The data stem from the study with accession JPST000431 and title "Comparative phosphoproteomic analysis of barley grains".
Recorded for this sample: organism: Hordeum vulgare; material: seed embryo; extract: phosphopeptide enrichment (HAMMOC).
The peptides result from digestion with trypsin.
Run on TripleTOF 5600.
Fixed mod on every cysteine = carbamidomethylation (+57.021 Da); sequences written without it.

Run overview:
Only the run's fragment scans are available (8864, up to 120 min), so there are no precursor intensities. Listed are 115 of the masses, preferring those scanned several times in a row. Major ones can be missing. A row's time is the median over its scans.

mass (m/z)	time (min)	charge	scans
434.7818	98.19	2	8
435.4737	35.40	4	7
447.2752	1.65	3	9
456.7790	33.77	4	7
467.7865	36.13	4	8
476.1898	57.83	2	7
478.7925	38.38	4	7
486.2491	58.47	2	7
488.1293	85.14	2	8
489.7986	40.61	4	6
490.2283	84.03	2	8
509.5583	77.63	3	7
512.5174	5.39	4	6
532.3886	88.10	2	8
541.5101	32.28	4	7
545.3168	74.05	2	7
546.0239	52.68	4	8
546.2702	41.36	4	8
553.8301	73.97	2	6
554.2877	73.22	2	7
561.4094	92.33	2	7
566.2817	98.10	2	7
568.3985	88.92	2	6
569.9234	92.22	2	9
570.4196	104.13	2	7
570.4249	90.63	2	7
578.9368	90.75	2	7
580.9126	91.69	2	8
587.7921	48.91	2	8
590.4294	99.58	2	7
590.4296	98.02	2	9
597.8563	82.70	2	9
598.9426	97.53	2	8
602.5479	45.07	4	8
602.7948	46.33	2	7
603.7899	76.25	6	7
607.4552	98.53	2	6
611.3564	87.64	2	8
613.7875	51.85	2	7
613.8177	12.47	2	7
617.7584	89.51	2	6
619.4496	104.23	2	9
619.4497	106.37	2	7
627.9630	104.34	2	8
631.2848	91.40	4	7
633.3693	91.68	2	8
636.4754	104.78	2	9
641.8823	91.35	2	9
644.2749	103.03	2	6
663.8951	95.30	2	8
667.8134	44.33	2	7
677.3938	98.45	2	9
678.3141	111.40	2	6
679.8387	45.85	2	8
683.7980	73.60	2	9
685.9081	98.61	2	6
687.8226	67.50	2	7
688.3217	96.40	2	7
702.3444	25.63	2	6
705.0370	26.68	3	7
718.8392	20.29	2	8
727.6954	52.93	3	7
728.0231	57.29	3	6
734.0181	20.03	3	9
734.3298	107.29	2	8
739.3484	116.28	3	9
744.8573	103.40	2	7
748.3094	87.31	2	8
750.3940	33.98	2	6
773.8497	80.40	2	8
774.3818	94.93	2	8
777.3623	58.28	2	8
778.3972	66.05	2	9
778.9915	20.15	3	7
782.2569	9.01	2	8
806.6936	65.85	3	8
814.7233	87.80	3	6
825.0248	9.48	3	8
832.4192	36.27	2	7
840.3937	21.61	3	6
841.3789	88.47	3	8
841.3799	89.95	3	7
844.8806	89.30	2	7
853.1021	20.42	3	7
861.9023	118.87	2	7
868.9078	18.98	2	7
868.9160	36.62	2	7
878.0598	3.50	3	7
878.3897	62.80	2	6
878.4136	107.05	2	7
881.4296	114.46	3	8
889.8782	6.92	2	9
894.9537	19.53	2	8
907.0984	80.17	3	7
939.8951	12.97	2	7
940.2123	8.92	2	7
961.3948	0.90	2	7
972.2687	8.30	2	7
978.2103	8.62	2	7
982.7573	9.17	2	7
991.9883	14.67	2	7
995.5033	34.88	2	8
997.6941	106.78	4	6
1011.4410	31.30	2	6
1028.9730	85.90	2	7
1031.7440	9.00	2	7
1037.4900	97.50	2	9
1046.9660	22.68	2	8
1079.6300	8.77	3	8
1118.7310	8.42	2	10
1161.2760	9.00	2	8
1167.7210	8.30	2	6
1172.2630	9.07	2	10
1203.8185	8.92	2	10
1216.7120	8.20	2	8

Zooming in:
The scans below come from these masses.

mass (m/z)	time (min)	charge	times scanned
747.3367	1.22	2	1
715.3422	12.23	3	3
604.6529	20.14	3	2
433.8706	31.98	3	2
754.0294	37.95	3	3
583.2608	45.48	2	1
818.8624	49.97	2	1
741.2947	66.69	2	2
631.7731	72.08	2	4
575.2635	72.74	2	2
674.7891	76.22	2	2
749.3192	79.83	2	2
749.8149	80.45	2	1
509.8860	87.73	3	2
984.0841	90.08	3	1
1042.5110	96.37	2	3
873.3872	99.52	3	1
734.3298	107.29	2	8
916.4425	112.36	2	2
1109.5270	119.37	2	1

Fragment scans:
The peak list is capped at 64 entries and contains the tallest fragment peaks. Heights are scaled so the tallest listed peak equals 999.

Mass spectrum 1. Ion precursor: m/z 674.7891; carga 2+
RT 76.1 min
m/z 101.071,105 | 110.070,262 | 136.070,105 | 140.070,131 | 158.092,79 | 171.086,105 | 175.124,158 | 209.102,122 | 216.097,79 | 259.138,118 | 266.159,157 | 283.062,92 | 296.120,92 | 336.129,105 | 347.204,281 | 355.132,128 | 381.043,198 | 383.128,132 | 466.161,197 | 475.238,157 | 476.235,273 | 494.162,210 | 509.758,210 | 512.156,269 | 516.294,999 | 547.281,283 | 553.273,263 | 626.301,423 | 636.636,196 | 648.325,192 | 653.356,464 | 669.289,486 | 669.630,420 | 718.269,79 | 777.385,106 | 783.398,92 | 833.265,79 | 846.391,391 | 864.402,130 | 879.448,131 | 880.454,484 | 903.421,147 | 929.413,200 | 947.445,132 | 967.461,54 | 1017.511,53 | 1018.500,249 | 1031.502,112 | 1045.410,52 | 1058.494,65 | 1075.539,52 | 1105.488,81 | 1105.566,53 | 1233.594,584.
Fragment annotation:
516.29  y4
653.36  y5 +H
879.45  y7 +PE
216.10  b3 +GAS
158.09  y1-NH3
101.07  a2
110.07  Imm-H
Leading candidate: GASSS(ph)PEHPLMR 55%; or GASS(ph)SPEHPLMR 30%; or other 15%
The peaks do not settle the modification site.

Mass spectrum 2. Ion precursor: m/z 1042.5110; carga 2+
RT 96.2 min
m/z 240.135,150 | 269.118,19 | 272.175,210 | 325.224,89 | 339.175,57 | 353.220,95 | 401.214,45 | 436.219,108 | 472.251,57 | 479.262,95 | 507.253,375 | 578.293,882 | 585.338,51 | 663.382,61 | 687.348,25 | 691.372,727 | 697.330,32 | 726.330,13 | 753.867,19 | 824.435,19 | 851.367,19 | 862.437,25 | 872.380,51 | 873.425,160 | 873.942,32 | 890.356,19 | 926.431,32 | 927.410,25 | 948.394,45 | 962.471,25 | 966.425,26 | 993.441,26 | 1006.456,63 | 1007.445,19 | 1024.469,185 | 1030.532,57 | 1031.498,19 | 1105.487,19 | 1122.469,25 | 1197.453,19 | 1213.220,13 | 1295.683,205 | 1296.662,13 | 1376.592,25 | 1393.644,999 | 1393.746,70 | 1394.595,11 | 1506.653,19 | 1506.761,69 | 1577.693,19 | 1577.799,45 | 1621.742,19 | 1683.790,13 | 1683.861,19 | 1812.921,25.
Fragment annotation:
272.18  y2 +PR
401.21  y3 +E
472.25  y4 +A
585.34  y5 +I
862.44  y7 +NY
1030.53  y9 +PA
1393.64  y12 +PVS(ph)
697.33  y12++
1506.76  y13 +I
753.87  y13++
1577.80  y14 +A
873.43  y16++ +PA
436.22  b4
507.25  b5 +A
578.29  b6 +A
691.37  b7 +I
1683.79  b16
1295.68  y12-H3PO4
824.44  y16-H3PO4++
479.26  a5
663.38  a7
240.14  internal PAA
353.22  internal PAAI
Leading candidate: (pyro)-QQVPAAIPVS(ph)PANYIAEPR 99%

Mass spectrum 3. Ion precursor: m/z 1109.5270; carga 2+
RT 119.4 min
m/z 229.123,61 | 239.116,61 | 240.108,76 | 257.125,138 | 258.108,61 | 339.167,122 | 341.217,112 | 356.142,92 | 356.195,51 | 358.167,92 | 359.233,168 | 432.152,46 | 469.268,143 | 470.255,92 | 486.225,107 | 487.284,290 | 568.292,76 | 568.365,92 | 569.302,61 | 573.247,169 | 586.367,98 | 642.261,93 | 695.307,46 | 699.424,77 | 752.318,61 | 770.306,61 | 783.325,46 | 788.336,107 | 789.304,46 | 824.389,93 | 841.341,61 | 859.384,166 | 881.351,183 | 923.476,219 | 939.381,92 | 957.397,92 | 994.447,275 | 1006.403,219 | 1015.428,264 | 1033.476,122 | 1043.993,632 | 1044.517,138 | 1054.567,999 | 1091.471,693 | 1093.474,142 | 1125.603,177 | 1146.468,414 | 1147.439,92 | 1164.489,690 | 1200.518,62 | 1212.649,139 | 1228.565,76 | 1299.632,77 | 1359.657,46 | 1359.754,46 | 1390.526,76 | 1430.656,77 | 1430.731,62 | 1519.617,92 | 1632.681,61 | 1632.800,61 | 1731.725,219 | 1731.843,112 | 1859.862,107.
Fragment annotation:
359.23  y3 +QVL
487.28  y4 +Q
586.37  y5 +V
1054.57  y9
1125.60  y10 +A
1212.65  y11 +S
1359.66  y12 +M(ox)
1430.73  y13 +A
229.12  b2 +DL
358.17  b3 +E
486.23  b4 +Q
573.25  b5 +S
788.34  b7 +SQ
859.38  b8 +A
1006.40  b9 +M(ox)
1164.49  b11 +SA
1519.62  b14 +PEE
1632.68  b15 +L
1859.86  b17 +VQ
341.22  y3-H2O
470.26  y4-NH3
642.26  b6-H2O
1146.47  b11-H2O
1147.44  b11-NH3
257.13  internal QQ
258.11  internal EQ
356.20  internal VQQ
Leading candidate: DLEQSSQAM(ox)SAPEELVQQVL 99%

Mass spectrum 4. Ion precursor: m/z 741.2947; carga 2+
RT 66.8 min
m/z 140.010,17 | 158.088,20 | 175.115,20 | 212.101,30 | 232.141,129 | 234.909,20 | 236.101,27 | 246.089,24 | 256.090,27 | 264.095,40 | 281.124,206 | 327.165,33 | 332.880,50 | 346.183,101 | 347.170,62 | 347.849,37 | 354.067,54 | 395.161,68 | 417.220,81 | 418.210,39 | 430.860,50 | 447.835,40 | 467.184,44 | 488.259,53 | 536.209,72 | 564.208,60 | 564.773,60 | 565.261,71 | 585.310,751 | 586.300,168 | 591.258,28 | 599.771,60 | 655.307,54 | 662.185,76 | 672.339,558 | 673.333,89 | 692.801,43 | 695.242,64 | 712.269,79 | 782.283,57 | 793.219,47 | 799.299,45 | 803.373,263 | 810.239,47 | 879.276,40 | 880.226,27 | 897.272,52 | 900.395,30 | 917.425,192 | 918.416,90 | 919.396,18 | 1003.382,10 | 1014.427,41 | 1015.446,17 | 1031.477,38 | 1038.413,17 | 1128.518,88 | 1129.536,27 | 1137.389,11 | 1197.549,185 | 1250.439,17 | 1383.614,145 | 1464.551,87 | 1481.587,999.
Fragment annotation:
175.12  y1 +R
232.14  y2 +G
346.18  y3 +N
417.22  y4 +A
488.26  y5 +A
585.31  y6 +P
672.34  y7 +S
803.37  y8 +M
917.43  y9 +N
1031.48  y10 +N
1128.52  y11 +P
564.77  y11++
354.07  b3 +ADS(ph)
810.24  b7
897.27  b8 +S
1250.44  b12
655.31  y7-NH3
900.40  y9-NH3
1014.43  y10-NH3
1197.55  y12-H3PO4
256.09  b3-H3PO4
467.18  b5-H3PO4
662.19  b6-NH3
712.27  b7-H3PO4
793.22  b7-NH3
799.30  b8-H3PO4
879.28  b8-H2O
1038.41  b11-H3PO4
1481.59  p
212.10  internal PN
246.09  internal NM
327.17  internal SPAA
Leading candidate: ADS(ph)PNNMSPAANGR 99%

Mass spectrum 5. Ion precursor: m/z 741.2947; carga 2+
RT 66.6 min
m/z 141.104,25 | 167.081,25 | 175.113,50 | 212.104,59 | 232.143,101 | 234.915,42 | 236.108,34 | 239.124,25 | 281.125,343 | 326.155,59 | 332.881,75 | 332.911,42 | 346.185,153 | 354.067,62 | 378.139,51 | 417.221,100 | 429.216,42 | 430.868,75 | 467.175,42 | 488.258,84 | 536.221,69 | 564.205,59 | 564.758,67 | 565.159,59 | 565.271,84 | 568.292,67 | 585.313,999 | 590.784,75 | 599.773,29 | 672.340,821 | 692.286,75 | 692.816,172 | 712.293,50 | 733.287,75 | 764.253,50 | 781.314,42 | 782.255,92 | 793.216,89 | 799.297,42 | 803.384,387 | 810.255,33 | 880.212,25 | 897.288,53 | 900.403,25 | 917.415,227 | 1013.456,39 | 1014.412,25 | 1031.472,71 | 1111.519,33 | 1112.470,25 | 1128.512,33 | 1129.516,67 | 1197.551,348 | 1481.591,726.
The same precursor as scan 4 and at about the same time. Shared peaks include scan 4's y5, y6, y7, y8, y9, y10, y11 and y11++.
Fragment annotation:
232.14  y2 +GR
346.19  y3 +N
417.22  y4 +A
488.26  y5 +A
585.31  y6 +P
672.34  y7 +S
803.38  y8 +M
917.42  y9 +N
1031.47  y10 +N
1128.51  y11 +P
564.76  y11++
354.07  b3 +ADS(ph)
565.16  b5 +PN
810.26  b7 +NM
897.29  b8 +S
568.29  y6-NH3
900.40  y9-NH3
1013.46  y10-H2O
1197.55  y12-H3PO4
793.22  b7-NH3
799.30  b8-H3PO4
782.26  a7
1481.59  p
212.10  internal PN
Leading candidate: ADS(ph)PNNMSPAANGR 99%

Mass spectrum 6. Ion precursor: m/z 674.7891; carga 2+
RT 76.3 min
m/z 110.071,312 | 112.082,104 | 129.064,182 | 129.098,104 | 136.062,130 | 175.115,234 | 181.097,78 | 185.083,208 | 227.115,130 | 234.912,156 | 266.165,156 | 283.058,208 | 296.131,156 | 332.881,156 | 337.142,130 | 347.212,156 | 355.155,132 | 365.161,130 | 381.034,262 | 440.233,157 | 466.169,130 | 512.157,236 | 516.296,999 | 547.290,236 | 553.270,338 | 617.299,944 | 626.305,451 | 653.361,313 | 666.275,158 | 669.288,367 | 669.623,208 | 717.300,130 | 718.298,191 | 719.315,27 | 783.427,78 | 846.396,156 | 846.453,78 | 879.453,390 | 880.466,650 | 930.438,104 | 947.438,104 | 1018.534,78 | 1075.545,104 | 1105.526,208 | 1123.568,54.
Fragment annotation:
516.30  y4
653.36  y5 +H
879.45  y7 +PE
440.23  y7++
129.06  b2 +GA
666.28  p-NH3++
110.07  Imm-H
Leading candidate: GASSS(ph)PEHPLMR 65%; or GAS(ph)SSPEHPLMR 15%; or GASS(ph)SPEHPLMR 10%
The peaks do not settle the modification site.

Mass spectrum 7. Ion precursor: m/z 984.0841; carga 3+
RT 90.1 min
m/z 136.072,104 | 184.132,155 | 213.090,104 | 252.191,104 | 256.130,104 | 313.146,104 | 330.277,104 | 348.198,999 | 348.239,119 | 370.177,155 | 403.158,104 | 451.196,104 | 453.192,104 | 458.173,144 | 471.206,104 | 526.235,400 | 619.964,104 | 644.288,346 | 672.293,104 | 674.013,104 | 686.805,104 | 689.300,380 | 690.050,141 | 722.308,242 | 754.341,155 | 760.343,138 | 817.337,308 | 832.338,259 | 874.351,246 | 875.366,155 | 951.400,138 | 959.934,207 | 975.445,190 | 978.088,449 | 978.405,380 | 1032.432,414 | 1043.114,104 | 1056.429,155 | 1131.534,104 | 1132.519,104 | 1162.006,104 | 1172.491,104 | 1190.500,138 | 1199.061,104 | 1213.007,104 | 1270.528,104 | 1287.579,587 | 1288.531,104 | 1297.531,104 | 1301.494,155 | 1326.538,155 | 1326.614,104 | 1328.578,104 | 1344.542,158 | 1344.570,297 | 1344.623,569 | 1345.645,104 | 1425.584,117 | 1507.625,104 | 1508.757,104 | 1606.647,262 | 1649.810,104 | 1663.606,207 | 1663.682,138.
Fragment annotation:
526.24  y5
689.30  y6 +Y
760.34  y7 +A
975.45  y10 +TGG
1032.43  y11 +G
1190.50  y13 +GT
1287.58  y14 +P
644.29  y14++
1344.57  y15 +G
754.34  y16++ +Y
722.31  b15++
1606.65  b16 +Y
1663.68  b17 +G
832.34  b17++
1213.01  b26++
1172.49  y13-H2O
1270.53  y14-NH3
1288.53  y28-NH3++
1297.53  b13-H2O
1425.58  b15-H2O
951.40  b20-NH3++
978.09  p-H2O+++
978.41  p-NH3+++
256.13  internal PGT
Leading candidate: DNQQHM(ox)ATGTGTGGAYGPGTGTGGAYGQQGH 90%

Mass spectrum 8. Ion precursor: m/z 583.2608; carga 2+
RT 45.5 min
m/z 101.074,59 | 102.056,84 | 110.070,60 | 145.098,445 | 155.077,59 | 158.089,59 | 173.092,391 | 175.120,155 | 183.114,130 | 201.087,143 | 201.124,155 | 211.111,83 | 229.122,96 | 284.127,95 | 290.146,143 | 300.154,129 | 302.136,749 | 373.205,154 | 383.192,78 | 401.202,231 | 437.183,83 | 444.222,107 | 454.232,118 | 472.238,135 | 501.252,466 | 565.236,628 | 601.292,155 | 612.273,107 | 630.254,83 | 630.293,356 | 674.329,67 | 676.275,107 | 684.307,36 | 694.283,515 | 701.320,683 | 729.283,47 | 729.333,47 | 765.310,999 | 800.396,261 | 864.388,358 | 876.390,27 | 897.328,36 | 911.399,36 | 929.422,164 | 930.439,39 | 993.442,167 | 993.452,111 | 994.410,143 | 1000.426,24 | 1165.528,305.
Fragment annotation:
175.12  y1 +R
290.15  y2 +D
437.18  y3 +M(ox)
565.24  y5 +GA
694.28  y6 +E
765.31  y7 +A
864.39  y8 +V
993.44  y9 +E
173.09  b2 +TA
302.14  b3 +E
401.20  b4 +V
472.24  b5 +A
601.29  b6 +E
729.33  b8 +GA
876.39  b9 +M(ox)
444.22  y4-CH4SO
676.28  y6-H2O
701.32  y7-CH4SO
284.13  b3-H2O
383.19  b4-H2O
454.23  b5-H2O
145.10  a2
201.09  internal AE
300.15  internal AEV
102.06  Imm-E
Leading candidate: TAEVAEGAM(ox)DR 99%

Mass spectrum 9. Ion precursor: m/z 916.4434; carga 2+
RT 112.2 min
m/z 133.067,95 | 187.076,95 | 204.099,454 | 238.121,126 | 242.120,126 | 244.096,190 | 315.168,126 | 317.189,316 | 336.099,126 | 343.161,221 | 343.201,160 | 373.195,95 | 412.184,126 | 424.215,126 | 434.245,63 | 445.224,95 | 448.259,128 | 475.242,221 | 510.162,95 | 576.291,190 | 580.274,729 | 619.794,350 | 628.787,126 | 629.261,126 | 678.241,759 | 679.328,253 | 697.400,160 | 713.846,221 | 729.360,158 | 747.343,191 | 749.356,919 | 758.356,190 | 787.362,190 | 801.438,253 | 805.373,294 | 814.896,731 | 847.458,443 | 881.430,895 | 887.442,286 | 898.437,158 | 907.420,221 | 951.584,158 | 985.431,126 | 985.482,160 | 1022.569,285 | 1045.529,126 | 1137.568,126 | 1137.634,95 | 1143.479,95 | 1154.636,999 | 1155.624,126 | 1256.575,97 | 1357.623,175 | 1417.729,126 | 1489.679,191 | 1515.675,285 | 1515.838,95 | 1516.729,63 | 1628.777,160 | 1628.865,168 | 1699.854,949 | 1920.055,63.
Fragment annotation:
204.10  y2 +AN
475.24  y5 +SAL
576.29  y6 +T
847.46  y9 +GTL
1154.64  y12 +PPI
244.10  b3 +DAG
343.16  b4 +V
510.16  b5 +S(ph)
678.24  b7 +PA
985.43  b10 +PPI
1143.48  b12 +GT
1256.58  b13 +L
1357.62  b14 +T
1515.68  b16 +SA
1628.78  b17 +L
1699.85  b18 +A
1137.63  y12-NH3
412.18  b5-H3PO4
580.27  b7-H3PO4
887.44  b10-H3PO4
1045.53  b12-H3PO4
1417.73  b16-H3PO4
907.42  p-H2O++
Leading candidate: DAGVS(ph)PAPPIGTLTSALAN 99%

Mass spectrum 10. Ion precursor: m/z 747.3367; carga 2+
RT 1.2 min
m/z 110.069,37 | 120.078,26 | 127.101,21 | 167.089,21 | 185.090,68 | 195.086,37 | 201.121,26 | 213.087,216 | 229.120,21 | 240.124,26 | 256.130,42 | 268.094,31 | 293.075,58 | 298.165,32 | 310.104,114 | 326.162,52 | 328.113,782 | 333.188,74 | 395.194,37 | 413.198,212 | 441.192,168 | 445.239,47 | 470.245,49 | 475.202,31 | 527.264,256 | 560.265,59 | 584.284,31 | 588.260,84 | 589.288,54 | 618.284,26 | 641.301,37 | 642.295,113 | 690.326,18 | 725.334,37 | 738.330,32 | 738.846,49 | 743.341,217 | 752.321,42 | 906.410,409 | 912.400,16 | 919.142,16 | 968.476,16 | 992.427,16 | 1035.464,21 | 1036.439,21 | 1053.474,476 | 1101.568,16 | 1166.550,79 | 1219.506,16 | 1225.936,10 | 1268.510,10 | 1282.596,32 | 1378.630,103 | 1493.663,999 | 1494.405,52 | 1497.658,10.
Fragment annotation:
333.19  y3 +GTR
470.25  y4 +H
527.26  y5 +G
642.30  y6 +D
743.34  y7 +T
906.41  y8 +Y
1053.47  y9 +F
1166.55  y10 +I
641.30  y11++ +D
1378.63  y12 +P
213.09  b2 +DP
328.11  b3 +D
441.19  b4 +I
588.26  b5 +F
725.33  y7-H2O
1035.46  y9-H2O
1036.44  y9-NH3
310.10  b3-H2O
185.09  a2
413.20  a4
738.33  p-H2O++
1493.66  p
195.09  internal GH
110.07  Imm-H
120.08  Imm-F
Leading candidate: DPDIFYTDGHGTR 99%

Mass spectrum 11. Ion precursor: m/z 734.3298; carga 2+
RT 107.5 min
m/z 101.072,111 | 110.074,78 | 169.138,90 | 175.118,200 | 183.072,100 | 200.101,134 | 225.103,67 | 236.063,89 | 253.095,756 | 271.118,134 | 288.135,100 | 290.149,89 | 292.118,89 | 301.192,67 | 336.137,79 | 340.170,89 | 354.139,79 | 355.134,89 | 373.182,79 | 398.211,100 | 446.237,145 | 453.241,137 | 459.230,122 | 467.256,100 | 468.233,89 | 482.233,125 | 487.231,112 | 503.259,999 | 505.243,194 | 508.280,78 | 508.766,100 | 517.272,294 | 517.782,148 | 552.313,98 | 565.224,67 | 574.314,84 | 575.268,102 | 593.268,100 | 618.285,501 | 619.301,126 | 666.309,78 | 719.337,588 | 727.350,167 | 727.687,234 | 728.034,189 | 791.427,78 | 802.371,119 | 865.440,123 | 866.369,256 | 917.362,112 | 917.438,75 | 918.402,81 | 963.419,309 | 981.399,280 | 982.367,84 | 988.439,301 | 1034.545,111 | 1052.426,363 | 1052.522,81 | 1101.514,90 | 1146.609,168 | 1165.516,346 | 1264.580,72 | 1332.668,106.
Fragment annotation:
301.19  y3 +PGK
866.37  y8
963.42  y9 +P
200.10  b2 +AQ
505.24  b5 +ASF
802.37  b8 +PAE
467.26  y5-H3PO4
865.44  y9-H3PO4
487.23  b5-H2O
101.07  Imm-Q
Leading candidate: AQASFPAETPS(ph)PGK 65%; or AQASFPAET(ph)PSPGK 25%
The peaks do not settle the modification site.

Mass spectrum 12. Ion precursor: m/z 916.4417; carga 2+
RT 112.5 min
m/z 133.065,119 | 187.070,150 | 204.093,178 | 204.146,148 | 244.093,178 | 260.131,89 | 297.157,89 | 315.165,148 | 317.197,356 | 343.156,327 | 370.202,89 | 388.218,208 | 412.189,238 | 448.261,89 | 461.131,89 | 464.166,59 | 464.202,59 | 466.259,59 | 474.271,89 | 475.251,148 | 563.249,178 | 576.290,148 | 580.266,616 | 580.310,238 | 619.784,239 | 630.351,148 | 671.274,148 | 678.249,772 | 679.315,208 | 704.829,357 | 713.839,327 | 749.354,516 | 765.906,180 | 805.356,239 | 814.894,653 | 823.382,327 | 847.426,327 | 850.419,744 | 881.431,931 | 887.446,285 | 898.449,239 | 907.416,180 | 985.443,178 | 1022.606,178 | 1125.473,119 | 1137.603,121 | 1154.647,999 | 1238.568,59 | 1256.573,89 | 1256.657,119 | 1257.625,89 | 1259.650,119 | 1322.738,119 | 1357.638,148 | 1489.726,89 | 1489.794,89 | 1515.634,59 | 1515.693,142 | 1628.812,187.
Same precursor as scan 9 and at about the same time. Recurring here: scan 9's b10, b13, b14, b16, b17, y5, y6 and y12.
Fragment annotation:
388.22  y4
475.25  y5 +S
576.29  y6 +T
1154.65  y12
1322.74  y14 +PA
1489.73  y15 +S(ph)
187.07  b2 +DA
244.09  b3 +G
343.16  b4 +V
678.25  b7 +S(ph)PA
985.44  b10 +PPI
1256.57  b13 +GTL
1357.64  b14 +T
1515.69  b16 +SA
1628.81  b17 +L
1137.60  y12-NH3
412.19  b5-H3PO4
580.27  b7-H3PO4
887.45  b10-H3PO4
1238.57  b13-H2O
1259.65  b14-H3PO4
315.17  a4
Leading candidate: DAGVS(ph)PAPPIGTLTSALAN 99%

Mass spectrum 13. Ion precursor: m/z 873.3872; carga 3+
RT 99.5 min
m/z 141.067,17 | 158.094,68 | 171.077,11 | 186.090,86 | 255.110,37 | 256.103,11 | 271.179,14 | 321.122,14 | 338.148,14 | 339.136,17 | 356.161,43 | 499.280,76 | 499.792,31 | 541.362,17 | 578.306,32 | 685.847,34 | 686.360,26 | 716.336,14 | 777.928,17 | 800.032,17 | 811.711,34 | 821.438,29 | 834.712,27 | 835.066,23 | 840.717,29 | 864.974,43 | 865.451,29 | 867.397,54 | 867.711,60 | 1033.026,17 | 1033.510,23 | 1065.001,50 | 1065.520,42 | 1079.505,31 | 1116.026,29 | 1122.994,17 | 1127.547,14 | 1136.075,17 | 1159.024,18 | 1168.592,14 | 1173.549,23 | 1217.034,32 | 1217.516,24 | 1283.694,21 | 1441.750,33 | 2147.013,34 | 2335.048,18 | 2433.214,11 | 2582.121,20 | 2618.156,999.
Fragment annotation:
541.36  y4
271.18  y4++
499.28  y9++
578.31  y11++ +GT
1283.69  y12 +Q
685.85  y13++ +S
1441.75  y14 +A
777.93  y15++ +L
821.44  y16++ +S
1122.99  y21++
1217.03  y23++ +ST
186.09  b2 +NA
2147.01  y21-H3PO4
2335.05  y23-H3PO4
255.11  b3-H2O
356.16  b4-H2O
1173.55  b24-H3PO4++
158.09  a2
840.72  p-H3PO4+++
867.40  p-H2O+++
867.71  p-NH3+++
2618.16  p
Leading candidate: NASTSS(ph)DM(ox)SSLASQGTPSNSAPLRR 35%; or NASTS(ph)SDM(ox)SSLASQGTPSNSAPLRR 25%; or NASTSSDM(ox)S(ph)SLASQGTPSNSAPLRR 20%; or other 20%
The peaks do not settle the modification site.

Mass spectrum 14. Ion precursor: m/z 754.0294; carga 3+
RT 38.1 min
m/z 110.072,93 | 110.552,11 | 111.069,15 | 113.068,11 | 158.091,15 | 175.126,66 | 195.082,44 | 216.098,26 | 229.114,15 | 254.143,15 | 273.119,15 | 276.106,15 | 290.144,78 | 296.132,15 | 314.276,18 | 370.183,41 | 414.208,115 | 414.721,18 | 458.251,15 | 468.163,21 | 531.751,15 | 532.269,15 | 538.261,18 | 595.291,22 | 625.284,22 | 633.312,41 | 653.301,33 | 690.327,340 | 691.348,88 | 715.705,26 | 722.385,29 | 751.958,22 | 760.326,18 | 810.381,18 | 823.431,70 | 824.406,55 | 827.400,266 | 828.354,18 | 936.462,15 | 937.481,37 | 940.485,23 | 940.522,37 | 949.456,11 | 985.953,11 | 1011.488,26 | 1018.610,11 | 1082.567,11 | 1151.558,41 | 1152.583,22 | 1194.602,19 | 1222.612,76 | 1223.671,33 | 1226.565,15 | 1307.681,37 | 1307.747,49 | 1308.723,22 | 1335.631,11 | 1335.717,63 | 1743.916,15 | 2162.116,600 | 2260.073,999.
Fragment annotation:
290.14  y2 +DR
532.27  y4 +LE
633.31  y5 +T
827.40  y7 +HG
414.21  y7++
940.49  y8 +I
1082.57  y10 +AA
468.16  b4
625.28  b12++
985.95  b19++
158.09  y1-NH3
273.12  y2-NH3
810.38  y7-NH3
370.18  b4-H3PO4
595.29  b6-H3PO4
1151.56  b12-H3PO4
1222.61  b13-H3PO4
1335.72  b14-H3PO4
1743.92  b18-H3PO4
2260.07  p
216.10  internal SGA
110.07  Imm-H
Leading candidate: S(ph)GSRPQLDLSGAAIHGTLEDR 65%; or SGS(ph)RPQLDLSGAAIHGTLEDR 35%
The peaks do not settle the modification site.

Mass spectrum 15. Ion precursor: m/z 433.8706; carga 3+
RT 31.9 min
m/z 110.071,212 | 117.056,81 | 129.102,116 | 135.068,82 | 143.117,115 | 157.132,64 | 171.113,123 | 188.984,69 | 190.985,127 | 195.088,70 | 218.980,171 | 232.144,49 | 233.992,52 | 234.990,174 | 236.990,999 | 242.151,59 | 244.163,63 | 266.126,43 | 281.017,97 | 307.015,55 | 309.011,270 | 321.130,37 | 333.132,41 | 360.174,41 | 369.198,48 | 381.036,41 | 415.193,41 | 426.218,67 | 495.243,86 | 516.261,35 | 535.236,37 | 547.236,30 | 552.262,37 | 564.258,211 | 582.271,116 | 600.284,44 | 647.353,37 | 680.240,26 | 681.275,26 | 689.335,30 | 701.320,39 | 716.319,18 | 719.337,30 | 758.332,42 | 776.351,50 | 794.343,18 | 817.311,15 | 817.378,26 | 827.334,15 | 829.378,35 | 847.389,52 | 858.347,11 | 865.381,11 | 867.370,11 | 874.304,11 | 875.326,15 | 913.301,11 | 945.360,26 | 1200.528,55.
Fragment annotation:
232.14  y2 +GR
369.20  y3 +H
426.22  y4 +G
680.24  y6 +SS(ph)
817.31  y7 +H
945.36  y9 +AG
1200.53  y12 +AAL
171.11  b2 +VA
242.15  b3 +A
495.24  y5-H3PO4
582.27  y6-H3PO4
719.34  y7-H3PO4
360.17  y7-H3PO4++
776.35  y8-H3PO4
847.39  y9-H3PO4
516.26  y11-H3PO4++
143.12  a2
266.13  internal AGH
110.07  Imm-H
Leading candidate: VAALAGHSS(ph)GHGR 85%; or VAALAGHS(ph)SGHGR 15%
The peaks do not settle the modification site.

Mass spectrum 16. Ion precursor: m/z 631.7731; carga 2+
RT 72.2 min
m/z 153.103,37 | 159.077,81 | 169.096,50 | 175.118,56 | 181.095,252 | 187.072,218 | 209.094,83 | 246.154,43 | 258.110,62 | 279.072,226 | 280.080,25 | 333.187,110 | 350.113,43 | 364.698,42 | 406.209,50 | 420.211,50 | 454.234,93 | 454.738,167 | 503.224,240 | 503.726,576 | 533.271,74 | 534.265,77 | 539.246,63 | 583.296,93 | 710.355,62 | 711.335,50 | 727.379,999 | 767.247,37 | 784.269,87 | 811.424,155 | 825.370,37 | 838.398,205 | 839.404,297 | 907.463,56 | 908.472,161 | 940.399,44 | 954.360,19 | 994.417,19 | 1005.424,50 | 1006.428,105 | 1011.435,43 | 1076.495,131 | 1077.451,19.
Fragment annotation:
175.12  y1 +R
246.15  y2 +A
333.19  y3 +S
533.27  y5 +AE
727.38  y7 +PP
1005.42  y9 +PT(ph)
503.22  y9++
1076.50  y10 +A
187.07  b2 +DA
258.11  b3 +A
710.36  y7-NH3
907.46  y9-H3PO4
454.23  y9-H3PO4++
159.08  a2
169.10  internal AP
279.07  internal PT(ph)
350.11  internal APT(ph)
Leading candidate: DAAPT(ph)PPAESAR 99%

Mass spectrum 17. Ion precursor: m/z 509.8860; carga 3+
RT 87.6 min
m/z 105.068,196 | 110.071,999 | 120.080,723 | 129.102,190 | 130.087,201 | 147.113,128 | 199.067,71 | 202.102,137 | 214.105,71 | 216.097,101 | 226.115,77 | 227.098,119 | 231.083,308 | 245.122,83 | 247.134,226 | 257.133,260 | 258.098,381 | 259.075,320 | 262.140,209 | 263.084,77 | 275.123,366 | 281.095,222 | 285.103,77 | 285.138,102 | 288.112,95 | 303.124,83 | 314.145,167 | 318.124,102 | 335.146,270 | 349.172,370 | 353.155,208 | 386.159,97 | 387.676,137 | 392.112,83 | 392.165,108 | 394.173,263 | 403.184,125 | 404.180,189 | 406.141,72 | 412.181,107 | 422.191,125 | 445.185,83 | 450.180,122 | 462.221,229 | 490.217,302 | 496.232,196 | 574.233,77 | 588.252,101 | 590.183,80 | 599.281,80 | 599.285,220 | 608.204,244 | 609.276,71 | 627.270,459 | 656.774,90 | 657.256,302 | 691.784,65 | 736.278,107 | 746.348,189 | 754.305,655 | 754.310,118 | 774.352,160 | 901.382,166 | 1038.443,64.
Fragment annotation:
335.15  y2 +CR
450.18  y3 +D
275.12  y4++ +V
774.35  y6 +QP
387.68  y6++
754.31  b6
318.12  y2-NH3
406.14  b3-H2O
736.28  b6-H2O
588.25  b10-H2O++
Leading candidate: KS(ph)QCVAQPVDCR 45%; or HHQSSDDDSEKDK 5%; or other 50%
The evidence is split between these peptides.

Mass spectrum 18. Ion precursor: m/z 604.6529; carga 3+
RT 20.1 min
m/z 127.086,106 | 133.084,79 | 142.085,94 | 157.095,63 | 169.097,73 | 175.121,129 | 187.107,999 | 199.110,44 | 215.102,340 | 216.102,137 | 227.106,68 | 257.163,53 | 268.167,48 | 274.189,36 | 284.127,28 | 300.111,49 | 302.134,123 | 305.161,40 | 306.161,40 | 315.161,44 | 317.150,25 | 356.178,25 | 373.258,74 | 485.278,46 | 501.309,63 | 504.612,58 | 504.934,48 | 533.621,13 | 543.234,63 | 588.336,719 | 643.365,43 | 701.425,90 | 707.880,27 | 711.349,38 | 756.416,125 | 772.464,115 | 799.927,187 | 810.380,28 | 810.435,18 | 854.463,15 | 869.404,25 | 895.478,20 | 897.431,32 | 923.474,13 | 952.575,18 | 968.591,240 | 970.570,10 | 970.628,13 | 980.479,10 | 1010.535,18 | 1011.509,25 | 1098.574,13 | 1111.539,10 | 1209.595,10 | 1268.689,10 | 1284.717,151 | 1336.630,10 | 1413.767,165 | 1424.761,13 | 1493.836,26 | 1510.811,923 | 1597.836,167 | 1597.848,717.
Fragment annotation:
175.12  y1 +R
274.19  y2 +V
373.26  y3 +V
501.31  y4 +Q
588.34  y5 +S
701.43  y6 +L
772.46  y7 +A
968.59  y9 +PV
1284.72  y11 +CR
1413.77  y12 +E
1510.81  y13 +P
1597.85  y14 +S
215.10  b2 +DV
302.13  b3 +S
1111.54  b10
257.16  y2-NH3
284.13  b3-H2O
711.35  b13-H2O++
187.11  a2
268.17  internal PVA
543.23  internal PECR
Leading candidate: DVSPECRPVALSQVVR 99%

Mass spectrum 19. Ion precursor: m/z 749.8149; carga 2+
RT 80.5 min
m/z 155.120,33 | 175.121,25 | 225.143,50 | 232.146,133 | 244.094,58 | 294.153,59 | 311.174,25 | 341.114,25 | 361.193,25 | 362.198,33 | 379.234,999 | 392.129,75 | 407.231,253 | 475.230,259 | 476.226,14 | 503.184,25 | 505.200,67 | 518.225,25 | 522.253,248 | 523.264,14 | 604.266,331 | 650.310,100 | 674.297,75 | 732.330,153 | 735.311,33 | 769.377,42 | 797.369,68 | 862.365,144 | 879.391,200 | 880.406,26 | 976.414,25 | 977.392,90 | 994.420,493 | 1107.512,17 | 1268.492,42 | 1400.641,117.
Fragment annotation:
175.12  y1 +R
475.23  y4 +NEG
604.27  y5 +E
879.39  y7 +QF
994.42  y8 +D
1107.51  y9 +I
392.13  b3 +(pyro)-QLS(ph)
505.20  b4 +I
862.37  y7-NH3
976.41  y8-H2O
977.39  y8-NH3
407.23  b4-H3PO4
522.25  b5-H3PO4
650.31  b6-H3PO4
797.37  b7-H3PO4
244.09  internal DQ
Leading candidate: (pyro)-QLS(ph)IDQFENEGR 99%

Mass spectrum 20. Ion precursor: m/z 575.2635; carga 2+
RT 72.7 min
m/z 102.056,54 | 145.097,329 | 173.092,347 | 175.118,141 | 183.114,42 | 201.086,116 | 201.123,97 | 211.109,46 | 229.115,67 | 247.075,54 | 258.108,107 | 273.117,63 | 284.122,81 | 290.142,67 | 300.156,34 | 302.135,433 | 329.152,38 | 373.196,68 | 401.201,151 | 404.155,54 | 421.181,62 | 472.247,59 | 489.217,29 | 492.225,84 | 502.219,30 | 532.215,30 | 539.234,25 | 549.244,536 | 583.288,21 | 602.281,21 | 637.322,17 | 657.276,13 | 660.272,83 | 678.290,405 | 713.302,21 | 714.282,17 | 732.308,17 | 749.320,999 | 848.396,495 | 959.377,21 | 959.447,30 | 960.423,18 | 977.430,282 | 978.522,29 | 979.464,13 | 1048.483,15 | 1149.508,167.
Compared with scan 8, this peptide measures about 15.99 Da lighter. The peaks in common include that scan's b2, b3, b4, b5, y1 and y2. Shifted by that mass: scan 8's y3 to 421.18, y5 to 549.24, y6 to 678.29, y7 to 749.32, y8 to 848.40.
Fragment annotation:
175.12  y1 +R
290.14  y2 +D
421.18  y3 +M
492.23  y4 +A
549.24  y5 +G
678.29  y6 +E
749.32  y7 +A
848.40  y8 +V
977.43  y9 +E
489.22  y9++
1048.48  y10 +A
173.09  b2 +TA
302.14  b3 +E
401.20  b4 +V
472.25  b5 +A
273.12  y2-NH3
404.16  y3-NH3
532.22  y5-NH3
660.27  y6-H2O
732.31  y7-NH3
960.42  y9-NH3
284.12  b3-H2O
145.10  a2
201.09  internal AE
247.08  internal MD
258.11  internal AEG
300.16  internal AEV
102.06  Imm-E
Leading candidate: TAEVAEGAMDR 99%

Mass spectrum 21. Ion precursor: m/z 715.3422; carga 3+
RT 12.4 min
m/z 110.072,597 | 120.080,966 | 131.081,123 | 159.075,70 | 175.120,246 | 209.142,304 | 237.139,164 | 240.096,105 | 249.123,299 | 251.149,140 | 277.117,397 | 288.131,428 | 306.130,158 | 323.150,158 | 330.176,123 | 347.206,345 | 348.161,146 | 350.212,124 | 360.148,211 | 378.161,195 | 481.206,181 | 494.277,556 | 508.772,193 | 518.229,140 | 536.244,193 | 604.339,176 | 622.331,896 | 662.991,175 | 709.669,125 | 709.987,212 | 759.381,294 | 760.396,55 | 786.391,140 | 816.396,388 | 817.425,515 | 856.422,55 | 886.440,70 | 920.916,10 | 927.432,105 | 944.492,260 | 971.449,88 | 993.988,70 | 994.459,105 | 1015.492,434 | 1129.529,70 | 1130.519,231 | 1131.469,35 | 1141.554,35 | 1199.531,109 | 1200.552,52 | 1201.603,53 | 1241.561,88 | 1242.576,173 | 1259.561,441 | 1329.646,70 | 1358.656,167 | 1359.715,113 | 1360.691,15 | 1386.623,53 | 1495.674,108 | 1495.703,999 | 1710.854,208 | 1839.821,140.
Fragment annotation:
175.12  y1 +R
347.21  y3 +AT
494.28  y4 +F
622.33  y5 +Q
759.38  y6 +H
816.40  y7 +G
1015.49  y9 +AQ
1130.52  y10 +D
1259.56  y11 +E
1358.66  y12 +V
1495.70  y13 +H
159.08  b2 +GT
536.24  b5 +FET
786.39  b7 +IH
1129.53  b10 +VED
1200.55  b11 +A
330.18  y3-NH3
927.43  y8-NH3
1241.56  y11-H2O
288.13  b3-H2O
518.23  b5-H2O
131.08  a2
709.67  p-NH3+++
249.12  internal TF
251.15  internal IH
277.12  internal FE
481.21  internal HVED
110.07  Imm-H
120.08  Imm-F
Leading candidate: GTFETIHVEDAQGHQFATR 99%

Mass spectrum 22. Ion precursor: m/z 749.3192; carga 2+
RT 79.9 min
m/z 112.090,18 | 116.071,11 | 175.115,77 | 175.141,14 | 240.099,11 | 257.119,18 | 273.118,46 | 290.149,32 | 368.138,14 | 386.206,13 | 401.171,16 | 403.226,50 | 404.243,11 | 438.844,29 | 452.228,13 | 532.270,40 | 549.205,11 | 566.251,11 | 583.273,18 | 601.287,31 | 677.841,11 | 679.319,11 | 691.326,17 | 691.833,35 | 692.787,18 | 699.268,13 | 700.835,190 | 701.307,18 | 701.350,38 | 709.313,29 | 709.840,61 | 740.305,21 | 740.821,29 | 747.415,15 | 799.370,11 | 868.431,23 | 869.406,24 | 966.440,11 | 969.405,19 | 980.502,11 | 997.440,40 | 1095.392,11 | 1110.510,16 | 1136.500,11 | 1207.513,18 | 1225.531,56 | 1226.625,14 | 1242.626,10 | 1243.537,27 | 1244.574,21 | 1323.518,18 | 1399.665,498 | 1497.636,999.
Fragment annotation:
290.15  y2 +DR
403.23  y3 +L
532.27  y4 +E
699.27  y5 +S(ph)
692.79  y11++
799.37  b7
1095.39  b9 +S(ph)E
1323.52  b11 +LD
273.12  y2-NH3
386.21  y3-NH3
601.29  y5-H3PO4
240.10  b3-H2O
997.44  b9-H3PO4
1110.51  b10-H3PO4
1225.53  b11-H3PO4
740.31  p-H2O++
740.82  p-NH3++
Leading candidate: (ac)-ASGQQERS(ph)ELDR 99%

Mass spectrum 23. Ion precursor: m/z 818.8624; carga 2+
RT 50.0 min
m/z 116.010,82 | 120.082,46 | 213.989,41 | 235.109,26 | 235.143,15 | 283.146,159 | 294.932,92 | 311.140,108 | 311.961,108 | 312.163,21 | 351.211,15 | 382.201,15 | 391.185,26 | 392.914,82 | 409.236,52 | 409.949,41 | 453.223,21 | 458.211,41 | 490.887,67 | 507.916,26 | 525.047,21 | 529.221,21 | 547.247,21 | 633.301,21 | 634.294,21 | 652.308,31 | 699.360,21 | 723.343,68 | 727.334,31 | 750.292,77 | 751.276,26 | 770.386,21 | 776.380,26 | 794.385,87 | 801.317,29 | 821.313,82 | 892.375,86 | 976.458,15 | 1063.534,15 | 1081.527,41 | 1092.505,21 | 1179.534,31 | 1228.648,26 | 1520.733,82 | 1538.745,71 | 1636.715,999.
Fragment annotation:
409.24  y3 +PHR
750.29  y6 +SSS(ph)
892.38  y8 +AA
1092.51  y10 +SL
1179.53  y11 +S
311.14  b2 +YF
458.21  b3 +F
652.31  y6-H3PO4
723.34  y7-H3PO4
794.39  y8-H3PO4
1081.53  y11-H3PO4
727.33  b6-H2O
283.15  a2
120.08  Imm-F
Leading candidate: YFFSSLAASSS(ph)PHR 65%; or YFFSSLAAS(ph)SSPHR 15%; or YFFSSLAASS(ph)SPHR 10%
The peaks do not settle the modification site.

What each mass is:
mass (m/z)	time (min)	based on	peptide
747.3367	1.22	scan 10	DPDIFYTDGHGTR
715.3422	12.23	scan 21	GTFETIHVEDAQGHQFATR
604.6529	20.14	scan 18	DVSPECRPVALSQVVR
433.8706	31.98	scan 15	VAALAGHSS(ph)GHGR (site uncertain)
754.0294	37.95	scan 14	S(ph)GSRPQLDLSGAAIHGTLEDR (site uncertain)
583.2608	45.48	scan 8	TAEVAEGAM(ox)DR
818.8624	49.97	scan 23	YFFSSLAASSS(ph)PHR (site uncertain)
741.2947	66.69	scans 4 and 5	ADS(ph)PNNMSPAANGR
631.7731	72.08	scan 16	DAAPT(ph)PPAESAR
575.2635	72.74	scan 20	TAEVAEGAMDR
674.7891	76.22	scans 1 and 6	GASSS(ph)PEHPLMR (site uncertain)
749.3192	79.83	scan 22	(ac)-ASGQQERS(ph)ELDR
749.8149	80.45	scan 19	(pyro)-QLS(ph)IDQFENEGR
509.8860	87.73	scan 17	KS(ph)QCVAQPVDCR (only a guess)
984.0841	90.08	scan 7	DNQQHM(ox)ATGTGTGGAYGPGTGTGGAYGQQGH
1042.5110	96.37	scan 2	(pyro)-QQVPAAIPVS(ph)PANYIAEPR
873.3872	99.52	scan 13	NASTSS(ph)DM(ox)SSLASQGTPSNSAPLRR (site uncertain)
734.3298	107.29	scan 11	AQASFPAETPS(ph)PGK (site uncertain)
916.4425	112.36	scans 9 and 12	DAGVS(ph)PAPPIGTLTSALAN
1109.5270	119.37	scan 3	DLEQSSQAM(ox)SAPEELVQQVL